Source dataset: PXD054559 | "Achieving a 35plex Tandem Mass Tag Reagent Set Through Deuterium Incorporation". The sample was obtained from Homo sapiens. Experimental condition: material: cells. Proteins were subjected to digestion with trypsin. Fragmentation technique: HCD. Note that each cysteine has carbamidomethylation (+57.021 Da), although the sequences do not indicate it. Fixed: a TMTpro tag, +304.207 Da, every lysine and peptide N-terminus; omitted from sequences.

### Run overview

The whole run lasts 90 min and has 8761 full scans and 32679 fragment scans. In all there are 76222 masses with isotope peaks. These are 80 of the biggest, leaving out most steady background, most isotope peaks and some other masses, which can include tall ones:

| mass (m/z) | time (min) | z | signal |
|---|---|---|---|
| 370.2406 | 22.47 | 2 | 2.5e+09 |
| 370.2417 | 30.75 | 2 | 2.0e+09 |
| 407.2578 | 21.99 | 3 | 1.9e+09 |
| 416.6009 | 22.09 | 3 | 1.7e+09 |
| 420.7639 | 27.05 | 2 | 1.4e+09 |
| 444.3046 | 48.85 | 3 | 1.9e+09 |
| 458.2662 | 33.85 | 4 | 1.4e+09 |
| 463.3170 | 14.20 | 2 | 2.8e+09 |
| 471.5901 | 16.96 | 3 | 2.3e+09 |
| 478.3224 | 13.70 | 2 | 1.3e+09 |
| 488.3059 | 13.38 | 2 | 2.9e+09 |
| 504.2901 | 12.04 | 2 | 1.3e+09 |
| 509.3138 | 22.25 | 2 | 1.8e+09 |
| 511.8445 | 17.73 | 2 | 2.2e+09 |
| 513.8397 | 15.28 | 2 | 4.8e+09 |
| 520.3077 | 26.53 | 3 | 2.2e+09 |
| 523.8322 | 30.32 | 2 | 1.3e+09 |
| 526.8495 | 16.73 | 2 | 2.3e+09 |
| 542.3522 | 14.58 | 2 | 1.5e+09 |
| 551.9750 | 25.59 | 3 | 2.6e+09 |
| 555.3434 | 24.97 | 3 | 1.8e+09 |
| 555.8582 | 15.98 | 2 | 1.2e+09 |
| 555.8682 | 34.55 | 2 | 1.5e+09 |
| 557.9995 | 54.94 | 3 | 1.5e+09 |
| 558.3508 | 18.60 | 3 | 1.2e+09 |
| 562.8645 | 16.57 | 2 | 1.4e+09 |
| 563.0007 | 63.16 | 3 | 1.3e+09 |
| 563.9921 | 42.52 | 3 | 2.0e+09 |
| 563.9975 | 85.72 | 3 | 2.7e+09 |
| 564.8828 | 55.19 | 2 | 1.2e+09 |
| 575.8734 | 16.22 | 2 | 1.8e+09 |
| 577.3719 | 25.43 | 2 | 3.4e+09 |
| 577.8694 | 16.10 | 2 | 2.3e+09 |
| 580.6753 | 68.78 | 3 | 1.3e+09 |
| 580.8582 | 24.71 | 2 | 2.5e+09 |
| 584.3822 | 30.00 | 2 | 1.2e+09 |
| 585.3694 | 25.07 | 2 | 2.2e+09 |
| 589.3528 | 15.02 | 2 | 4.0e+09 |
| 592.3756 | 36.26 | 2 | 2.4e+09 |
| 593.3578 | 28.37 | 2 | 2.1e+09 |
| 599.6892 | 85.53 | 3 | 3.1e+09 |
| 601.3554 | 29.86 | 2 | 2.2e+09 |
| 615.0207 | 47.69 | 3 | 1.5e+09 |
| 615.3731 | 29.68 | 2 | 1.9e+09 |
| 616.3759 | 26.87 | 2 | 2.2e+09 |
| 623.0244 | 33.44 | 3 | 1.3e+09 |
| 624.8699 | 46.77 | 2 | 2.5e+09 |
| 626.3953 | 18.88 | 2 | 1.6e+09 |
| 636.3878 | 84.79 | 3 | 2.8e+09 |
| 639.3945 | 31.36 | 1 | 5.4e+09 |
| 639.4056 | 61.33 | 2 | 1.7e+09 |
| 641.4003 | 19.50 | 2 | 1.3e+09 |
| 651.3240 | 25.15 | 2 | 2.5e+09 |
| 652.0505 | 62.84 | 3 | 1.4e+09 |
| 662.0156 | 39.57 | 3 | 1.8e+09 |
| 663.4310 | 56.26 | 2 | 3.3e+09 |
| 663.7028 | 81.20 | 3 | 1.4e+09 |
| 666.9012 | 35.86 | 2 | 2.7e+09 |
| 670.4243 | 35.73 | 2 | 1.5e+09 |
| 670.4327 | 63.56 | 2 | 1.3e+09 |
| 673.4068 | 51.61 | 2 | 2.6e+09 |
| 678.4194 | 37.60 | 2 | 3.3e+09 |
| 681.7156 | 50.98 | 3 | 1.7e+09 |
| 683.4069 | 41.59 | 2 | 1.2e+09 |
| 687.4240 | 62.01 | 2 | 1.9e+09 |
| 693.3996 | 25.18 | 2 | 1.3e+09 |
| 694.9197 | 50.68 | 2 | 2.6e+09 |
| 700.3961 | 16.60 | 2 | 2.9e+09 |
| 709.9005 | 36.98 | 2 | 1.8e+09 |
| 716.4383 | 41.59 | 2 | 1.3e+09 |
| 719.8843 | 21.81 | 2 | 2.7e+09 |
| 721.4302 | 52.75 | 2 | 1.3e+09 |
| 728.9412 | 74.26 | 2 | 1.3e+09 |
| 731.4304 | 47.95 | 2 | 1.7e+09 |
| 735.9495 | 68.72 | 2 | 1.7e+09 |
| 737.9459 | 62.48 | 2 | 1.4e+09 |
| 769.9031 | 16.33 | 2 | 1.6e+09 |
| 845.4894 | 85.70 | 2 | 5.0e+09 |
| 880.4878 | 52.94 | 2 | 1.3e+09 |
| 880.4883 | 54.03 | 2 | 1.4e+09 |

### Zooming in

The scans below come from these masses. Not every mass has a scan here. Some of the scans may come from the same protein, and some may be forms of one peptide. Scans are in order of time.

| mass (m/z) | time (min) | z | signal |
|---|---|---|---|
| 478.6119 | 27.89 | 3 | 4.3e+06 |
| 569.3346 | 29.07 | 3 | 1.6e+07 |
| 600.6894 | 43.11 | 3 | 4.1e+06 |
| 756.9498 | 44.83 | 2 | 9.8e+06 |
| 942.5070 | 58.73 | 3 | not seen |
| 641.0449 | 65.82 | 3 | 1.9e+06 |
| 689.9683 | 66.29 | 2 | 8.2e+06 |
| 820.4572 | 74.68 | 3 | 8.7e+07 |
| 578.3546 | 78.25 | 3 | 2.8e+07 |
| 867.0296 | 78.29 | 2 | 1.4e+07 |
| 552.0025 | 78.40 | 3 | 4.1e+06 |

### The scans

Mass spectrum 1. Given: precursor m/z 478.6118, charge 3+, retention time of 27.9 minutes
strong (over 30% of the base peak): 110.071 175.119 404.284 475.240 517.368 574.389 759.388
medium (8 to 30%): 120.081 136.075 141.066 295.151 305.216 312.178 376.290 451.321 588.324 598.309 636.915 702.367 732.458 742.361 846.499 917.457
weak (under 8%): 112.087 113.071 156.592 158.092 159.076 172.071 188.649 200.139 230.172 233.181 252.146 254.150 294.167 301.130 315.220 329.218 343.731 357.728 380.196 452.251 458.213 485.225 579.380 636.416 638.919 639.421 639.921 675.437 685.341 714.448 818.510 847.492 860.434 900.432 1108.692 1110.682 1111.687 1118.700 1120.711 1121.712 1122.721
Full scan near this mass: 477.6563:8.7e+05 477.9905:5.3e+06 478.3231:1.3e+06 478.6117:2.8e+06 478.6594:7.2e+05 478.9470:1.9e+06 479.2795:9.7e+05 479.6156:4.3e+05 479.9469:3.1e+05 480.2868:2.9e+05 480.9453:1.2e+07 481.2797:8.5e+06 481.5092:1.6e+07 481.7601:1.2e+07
Ions assigned:
- b1+, 404.284
- y3+, 475.240
- y1+, 175.119
- b3+, 574.389
- b2+, 517.368
- imm H, 110.071
- y6+, 759.388
- y2+, 312.178
- a1+, 376.290
- tag ion, 305.216
- y4+, 588.324
- y5+, 702.367
- imm Y, 136.075
- b6+, 846.499
- y8+, 917.457
- b5+, 732.458
- y6-NH3+, 742.361
- y2-NH3+, 295.151
- internal-GT-H2O, 141.066
- internal-GN, 172.071
- y8-NH3+, 900.432
- internal-YH, 301.130
- b4+, 675.437
- y3-NH3+, 458.213
- y1-NH3+, 158.092
- y7+, 860.434
- internal-GT, 159.076
- y2++, 156.592
- y5-NH3+, 685.341
- imm R-NH3, 112.087
- y2-H2O+, 294.167
- a6+, 818.510
- b5-H2O+, 714.448
- y6++, 380.196
Interpretation: VLGTGNLYHR - 99%
From: Kinesin-like protein KIF14 (KIF14, Q15058)

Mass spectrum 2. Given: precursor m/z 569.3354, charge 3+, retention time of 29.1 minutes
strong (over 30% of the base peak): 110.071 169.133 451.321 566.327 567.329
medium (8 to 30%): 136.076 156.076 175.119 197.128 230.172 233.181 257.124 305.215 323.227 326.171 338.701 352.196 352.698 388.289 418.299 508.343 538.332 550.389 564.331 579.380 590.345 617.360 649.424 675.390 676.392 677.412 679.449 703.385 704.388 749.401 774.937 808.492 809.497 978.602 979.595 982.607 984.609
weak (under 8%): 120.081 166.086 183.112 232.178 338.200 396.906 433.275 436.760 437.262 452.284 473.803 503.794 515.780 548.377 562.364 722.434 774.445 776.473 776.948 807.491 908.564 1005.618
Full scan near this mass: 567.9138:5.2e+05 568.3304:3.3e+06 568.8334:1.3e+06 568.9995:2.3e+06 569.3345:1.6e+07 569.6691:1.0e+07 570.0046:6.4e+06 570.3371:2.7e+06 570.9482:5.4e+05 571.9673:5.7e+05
Ions assigned:
- imm H, 110.071
- y1+, 451.321
- b2+, 566.327
- tag ion, 305.215
- b3+, 703.385
- a3+, 675.390
- y2+, 579.380
- b3++, 352.196
- internal-PVE, 326.171
- a2+, 538.332
- b1+, 452.284
- imm F, 120.081
- y4+, 807.491
Interpretation: FNHPVEVQK - 98%
From: Kinesin-like protein KIF14 (KIF14, Q15058)

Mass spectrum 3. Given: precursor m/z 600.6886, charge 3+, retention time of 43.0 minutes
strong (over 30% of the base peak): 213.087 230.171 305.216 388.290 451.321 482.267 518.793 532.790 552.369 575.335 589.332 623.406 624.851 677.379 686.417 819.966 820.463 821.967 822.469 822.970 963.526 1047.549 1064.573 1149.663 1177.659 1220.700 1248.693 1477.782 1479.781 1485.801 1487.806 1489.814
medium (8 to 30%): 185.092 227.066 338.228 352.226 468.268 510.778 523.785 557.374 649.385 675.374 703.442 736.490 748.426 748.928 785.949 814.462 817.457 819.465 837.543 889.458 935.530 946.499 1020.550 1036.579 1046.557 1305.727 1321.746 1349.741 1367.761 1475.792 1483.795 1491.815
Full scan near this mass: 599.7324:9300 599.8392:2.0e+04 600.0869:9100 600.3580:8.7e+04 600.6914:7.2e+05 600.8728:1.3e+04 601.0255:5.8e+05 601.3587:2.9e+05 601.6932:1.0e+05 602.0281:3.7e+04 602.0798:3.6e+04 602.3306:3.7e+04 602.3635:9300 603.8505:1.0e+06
Ions assigned:
- y2+, 552.369
- y3+, 623.406
- y1+, 451.321
- b6++, 532.790
- b7++, 589.332
- b3-NH3+, 686.417
- a8+, 1220.700
- b8++, 624.851
- tag ion, 305.216
- b5++, 482.267
- a7+, 1149.663
- b6+, 1064.573
- b8+, 1248.693
- b5+, 963.526
- b7+, 1177.659
- b6-NH3+, 1047.549
- b5-NH3+, 946.499
- b4-NH3+, 817.457
- b3++, 352.226
- y4+, 736.490
- b6-H2O++, 523.785
- y9-H2O+, 1321.746
- a6+, 1036.579
- y5+, 837.543
- b9+, 1349.741
- a5+, 935.530
- b2-NH3+, 557.374
- b3+, 703.442
- b9++, 675.374
- b6-H2O+, 1046.557
Interpretation: RLEMETLATK - 99%
From: Kinesin-like protein KIF14 (KIF14, Q15058)

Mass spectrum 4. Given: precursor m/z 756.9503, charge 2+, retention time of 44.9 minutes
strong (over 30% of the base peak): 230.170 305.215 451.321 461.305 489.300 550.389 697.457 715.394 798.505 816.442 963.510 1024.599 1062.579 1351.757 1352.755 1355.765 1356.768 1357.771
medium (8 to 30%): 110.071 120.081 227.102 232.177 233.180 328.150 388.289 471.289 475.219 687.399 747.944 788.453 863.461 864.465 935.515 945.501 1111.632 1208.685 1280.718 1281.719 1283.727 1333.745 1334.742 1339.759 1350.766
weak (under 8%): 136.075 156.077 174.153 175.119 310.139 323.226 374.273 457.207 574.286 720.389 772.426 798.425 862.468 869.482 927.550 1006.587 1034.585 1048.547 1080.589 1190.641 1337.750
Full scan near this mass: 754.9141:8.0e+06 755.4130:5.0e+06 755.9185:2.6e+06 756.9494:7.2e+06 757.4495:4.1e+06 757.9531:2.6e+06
Ions assigned:
- y1+, 451.321
- y6+, 1024.599
- b2+, 489.300
- tag ion, 305.215
- b4+, 715.394
- y2+, 550.389
- b7+, 1062.579
- b6+, 963.510
- y4+, 798.505
- b5+, 816.442
- y3+, 697.457
- a2+, 461.305
- a6+, 935.515
- a4+, 687.399
- y7+, 1111.632
- b6-H2O+, 945.501
- internal-PET, 328.150
- internal-PETF, 475.219
- p-H2O++, 747.944
- imm F, 120.081
- internal-PE, 227.102
- b2-H2O+, 471.289
- a7+, 1034.585
- y5+, 927.550
- b5-H2O+, 798.425
- y6-H2O+, 1006.587
- internal-PETFV, 574.286
- a1+, 374.273
- internal-PET-H2O, 310.139
Interpretation: PSPETFVK - 99%
From: Very-long-chain 3-oxoacyl-CoA reductase (HSD17B12, Q53GQ0)

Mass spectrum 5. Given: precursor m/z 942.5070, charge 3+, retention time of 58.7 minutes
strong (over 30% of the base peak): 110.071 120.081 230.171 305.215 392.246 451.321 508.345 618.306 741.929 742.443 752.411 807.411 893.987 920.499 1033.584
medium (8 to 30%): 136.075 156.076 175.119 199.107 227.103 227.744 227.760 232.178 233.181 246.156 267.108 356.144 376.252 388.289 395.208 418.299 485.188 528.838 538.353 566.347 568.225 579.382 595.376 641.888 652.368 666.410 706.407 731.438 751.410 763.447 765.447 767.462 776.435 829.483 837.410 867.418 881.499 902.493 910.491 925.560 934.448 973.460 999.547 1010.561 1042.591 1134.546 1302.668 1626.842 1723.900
Ions assigned:
- y1+, 451.321
- b7+, 1033.584
- tag ion, 305.215
- b6+, 920.499
- b5+, 807.411
- b1+, 392.246
- y2+, 508.345
- internal-PEE, 356.144
- y4+, 666.410
- y6+, 881.499
- y2-NH3++, 246.156
- b6-H2O+, 902.493
- y3+, 579.382
- y5+, 767.462
- internal-PEEE, 485.188
Interpretation: SAENTILPEEETVVQNTSAGK - 99%
From: Kinesin-like protein KIF14 (KIF14, Q15058)

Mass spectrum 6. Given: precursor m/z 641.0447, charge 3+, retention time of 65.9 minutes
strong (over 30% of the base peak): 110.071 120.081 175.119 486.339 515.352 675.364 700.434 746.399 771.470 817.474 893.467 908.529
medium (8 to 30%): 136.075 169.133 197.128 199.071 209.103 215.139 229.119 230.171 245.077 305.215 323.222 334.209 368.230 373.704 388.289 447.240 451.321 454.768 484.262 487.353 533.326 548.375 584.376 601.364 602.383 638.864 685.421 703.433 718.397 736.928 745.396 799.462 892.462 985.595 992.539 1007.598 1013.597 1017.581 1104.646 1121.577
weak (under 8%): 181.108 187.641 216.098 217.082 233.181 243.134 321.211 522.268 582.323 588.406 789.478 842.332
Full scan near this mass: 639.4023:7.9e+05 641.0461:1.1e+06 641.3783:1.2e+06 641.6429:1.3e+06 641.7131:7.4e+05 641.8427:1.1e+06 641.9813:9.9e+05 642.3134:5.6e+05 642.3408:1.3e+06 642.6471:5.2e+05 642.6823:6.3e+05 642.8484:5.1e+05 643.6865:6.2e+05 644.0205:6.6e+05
Ions assigned:
- imm H, 110.071
- b5+, 817.474
- y8+, 908.529
- y7+, 771.470
- y6+, 700.434
- y1+, 175.119
- y4+, 486.339
- b2+, 515.352
- y8++, 454.768
- y10+, 1104.646
- tag ion, 305.215
- b3+, 602.383
- b4+, 703.433
- b4-H2O+, 685.421
- internal-HA, 209.103
- b7+, 1013.597
- internal-PV-CO, 169.133
- y5+, 601.364
- b5-H2O+, 799.462
- internal-PV, 197.128
- b3-H2O+, 584.376
- b11++, 718.397
- y9+, 1007.598
- a7+, 985.595
- a2+, 487.353
- a5+, 789.478
- internal-TN, 216.098
- internal-HA-CO, 181.108
Interpretation: PISTNPVHAVDVVLR - 99%
From: Protein argonaute-3 (AGO3, Q9H9G7)

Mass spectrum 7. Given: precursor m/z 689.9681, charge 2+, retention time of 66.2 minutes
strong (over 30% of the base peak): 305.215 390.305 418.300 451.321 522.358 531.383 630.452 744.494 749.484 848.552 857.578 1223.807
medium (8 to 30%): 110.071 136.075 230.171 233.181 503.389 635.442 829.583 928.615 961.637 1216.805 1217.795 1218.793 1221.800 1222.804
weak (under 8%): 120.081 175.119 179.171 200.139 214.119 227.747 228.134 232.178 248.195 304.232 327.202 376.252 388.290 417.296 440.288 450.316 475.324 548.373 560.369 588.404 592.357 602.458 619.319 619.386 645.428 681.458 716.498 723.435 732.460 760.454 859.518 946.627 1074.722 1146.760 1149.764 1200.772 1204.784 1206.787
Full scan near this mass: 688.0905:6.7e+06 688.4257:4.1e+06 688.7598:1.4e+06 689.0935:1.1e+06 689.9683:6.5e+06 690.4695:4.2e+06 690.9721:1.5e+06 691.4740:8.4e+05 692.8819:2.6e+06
Ions assigned:
- b1+, 418.300
- b2+, 531.383
- b4+, 744.494
- y2+, 522.358
- y1+, 451.321
- b3+, 630.452
- y4+, 749.484
- b5+, 857.578
- y5+, 848.552
- tag ion, 305.215
- a1+, 390.305
- y3+, 635.442
- b6+, 928.615
- y6+, 961.637
- a5+, 829.583
- a2+, 503.389
- internal-IVN, 327.202
- a4+, 716.498
- a3+, 602.458
- y4-NH3+, 732.460
- p-NH3++, 681.458
- internal-IVNI, 440.288
- internal-VN, 214.119
- internal-NI-CO, 200.139
- internal-NI, 228.134
Interpretation: LIVNIAK - 99%
From: Kinesin-like protein KIF14 (KIF14, Q15058)

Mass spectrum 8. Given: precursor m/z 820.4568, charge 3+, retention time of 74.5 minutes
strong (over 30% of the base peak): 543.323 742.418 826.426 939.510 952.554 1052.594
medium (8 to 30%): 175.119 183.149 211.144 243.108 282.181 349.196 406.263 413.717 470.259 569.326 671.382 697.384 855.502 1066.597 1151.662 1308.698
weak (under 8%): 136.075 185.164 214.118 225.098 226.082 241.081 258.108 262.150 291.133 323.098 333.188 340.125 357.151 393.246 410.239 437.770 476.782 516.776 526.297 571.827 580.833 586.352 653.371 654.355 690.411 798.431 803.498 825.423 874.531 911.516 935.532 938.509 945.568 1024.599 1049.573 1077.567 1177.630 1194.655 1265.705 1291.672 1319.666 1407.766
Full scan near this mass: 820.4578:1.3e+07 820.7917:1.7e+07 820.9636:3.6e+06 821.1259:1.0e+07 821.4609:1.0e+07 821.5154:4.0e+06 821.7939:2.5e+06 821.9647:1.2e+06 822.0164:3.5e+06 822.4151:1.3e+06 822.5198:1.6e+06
Ions assigned:
- b4+, 826.426
- y9+, 952.554
- b5+, 939.510
- y5+, 543.323
- b6+, 1052.594
- y7+, 742.418
- b3+, 697.384
- y10+, 1066.597
- b2+, 569.326
- y12+, 1308.698
- internal-PI-CO, 183.149
- b7+, 1151.662
- y6+, 671.382
- internal-NQ, 243.108
- b1+, 406.263
- y8+, 855.502
- y1+, 175.119
- internal-PI, 211.144
- internal-PIA, 282.181
- y5-NH3+, 526.297
- y11+, 1194.655
- a5+, 911.516
- a4+, 798.431
- y2+, 262.150
- internal-PIAQ, 410.239
- y13+, 1407.766
- y3+, 333.188
- imm Y, 136.075
- y11-NH3+, 1177.630
- y9-NH3+, 935.532
- internal-NQN, 357.151
- y12-NH3+, 1291.672
- y6-NH3+, 654.355
- a6+, 1024.599
- b8+, 1265.705
- y10-NH3+, 1049.573
- internal-VN, 214.118
- internal-QE, 258.108
- y9++, 476.782
- y6-H2O+, 653.371
Interpretation: TYQELLVNQNPIAQPLASR - 99%
From: H/ACA ribonucleoprotein complex subunit 2 (NHP2, Q9NX24)

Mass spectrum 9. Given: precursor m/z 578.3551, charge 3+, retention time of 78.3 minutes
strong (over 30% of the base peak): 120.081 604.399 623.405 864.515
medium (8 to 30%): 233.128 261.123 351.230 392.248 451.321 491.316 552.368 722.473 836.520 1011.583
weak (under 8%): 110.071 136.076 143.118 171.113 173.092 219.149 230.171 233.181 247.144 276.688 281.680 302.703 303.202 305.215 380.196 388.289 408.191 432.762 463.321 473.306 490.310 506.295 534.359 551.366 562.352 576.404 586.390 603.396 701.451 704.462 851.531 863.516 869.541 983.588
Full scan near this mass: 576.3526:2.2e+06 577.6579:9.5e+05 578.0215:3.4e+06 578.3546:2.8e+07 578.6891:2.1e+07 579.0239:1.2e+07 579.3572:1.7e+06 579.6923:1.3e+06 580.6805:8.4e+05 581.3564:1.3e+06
Ions assigned:
- b3+, 604.399
- imm F, 120.081
- b5+, 864.515
- y3+, 623.405
- y2+, 552.368
- b2+, 491.316
- y1+, 451.321
- internal-PY-CO, 233.128
- a5+, 836.520
- internal-PY, 261.123
- y4+, 722.473
- b1+, 392.248
- b6+, 1011.583
- internal-FV-CO, 219.149
- a3+, 576.404
- internal-PYF, 408.191
- y4-H2O+, 704.462
- a2+, 463.321
- y3-H2O++, 303.202
- tag ion, 305.215
- b4+, 701.451
- a6+, 983.588
- b2-H2O+, 473.306
- internal-FV, 247.144
- y5+, 869.541
- internal-VA-CO, 143.118
- internal-VA, 171.113
- y5-H2O+, 851.531
- y2-H2O+, 534.359
- imm Y, 136.076
- y2++, 276.688
- b3-H2O+, 586.390
- internal-AT, 173.092
Interpretation: SVLPYFVATK - 99%
From: Very-long-chain 3-oxoacyl-CoA reductase (HSD17B12, Q53GQ0)

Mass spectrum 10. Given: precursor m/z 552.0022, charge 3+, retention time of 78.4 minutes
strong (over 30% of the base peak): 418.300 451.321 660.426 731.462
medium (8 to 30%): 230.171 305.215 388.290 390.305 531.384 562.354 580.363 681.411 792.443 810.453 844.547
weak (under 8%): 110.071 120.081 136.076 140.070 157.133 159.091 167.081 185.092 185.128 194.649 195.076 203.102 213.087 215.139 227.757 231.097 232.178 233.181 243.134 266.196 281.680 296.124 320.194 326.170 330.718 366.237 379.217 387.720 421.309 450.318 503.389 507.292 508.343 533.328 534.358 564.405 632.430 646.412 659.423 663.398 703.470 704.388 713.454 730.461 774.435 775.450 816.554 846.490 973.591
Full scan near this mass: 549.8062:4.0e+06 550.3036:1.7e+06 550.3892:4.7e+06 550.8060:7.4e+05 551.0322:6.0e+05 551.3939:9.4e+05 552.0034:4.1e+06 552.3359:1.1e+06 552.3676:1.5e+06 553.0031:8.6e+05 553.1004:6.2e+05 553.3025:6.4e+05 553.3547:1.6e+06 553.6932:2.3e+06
Ions assigned:
- b4+, 731.462
- b3+, 660.426
- y1+, 451.321
- b1+, 418.300
- y3+, 681.411
- y2+, 580.363
- b2+, 531.384
- tag ion, 305.215
- b5+, 844.547
- y4-H2O+, 792.443
- a1+, 390.305
- y4+, 810.453
- y2-H2O+, 562.354
- internal-ET-CO, 203.102
- internal-ET-H2O, 213.087
- internal-LE, 243.134
- y2-H2O++, 281.680
- a4+, 703.470
- a3+, 632.430
- internal-AL-CO, 157.133
- internal-ET, 231.097
- internal-AL, 185.128
- a5+, 816.554
- internal-LE-CO, 215.139
- b6+, 973.591
- a2+, 503.389
- b4-H2O+, 713.454
- y3-H2O+, 663.398
Interpretation: ILEALETEK - 99%
From: Kinesin-like protein KIF14 (KIF14, Q15058)

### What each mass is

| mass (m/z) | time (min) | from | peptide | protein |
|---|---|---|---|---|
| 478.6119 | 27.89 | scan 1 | VLGTGNLYHR | KIF14 |
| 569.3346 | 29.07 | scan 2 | FNHPVEVQK | KIF14 |
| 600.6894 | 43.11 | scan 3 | RLEMETLATK | KIF14 |
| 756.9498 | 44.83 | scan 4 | PSPETFVK | HSD17B12 |
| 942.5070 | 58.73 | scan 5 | SAENTILPEEETVVQNTSAGK | KIF14 |
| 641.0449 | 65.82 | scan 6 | PISTNPVHAVDVVLR | AGO3 |
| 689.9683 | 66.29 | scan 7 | LIVNIAK | KIF14 |
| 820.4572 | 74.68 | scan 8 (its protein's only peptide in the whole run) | TYQELLVNQNPIAQPLASR | NHP2 (rests on one peptide) |
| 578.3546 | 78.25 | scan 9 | SVLPYFVATK | HSD17B12 |
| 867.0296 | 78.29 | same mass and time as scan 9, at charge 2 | SVLPYFVATK | HSD17B12 |
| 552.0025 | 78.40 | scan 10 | ILEALETEK | KIF14 |

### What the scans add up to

- Scans 1, 2, 3, 5, 7 and 10: 6 peptides of Kinesin-like protein KIF14 (KIF14, Q15058). These scans cover residues 248-257, 329-349, 700-706, 898-906, 1028-1037 and 1050-1058 of its 1648 residues.
- Scans 4 and 9: 2 peptides of Very-long-chain 3-oxoacyl-CoA reductase (HSD17B12, Q53GQ0). These scans cover residues 229-238 and 250-257 of its 312 residues.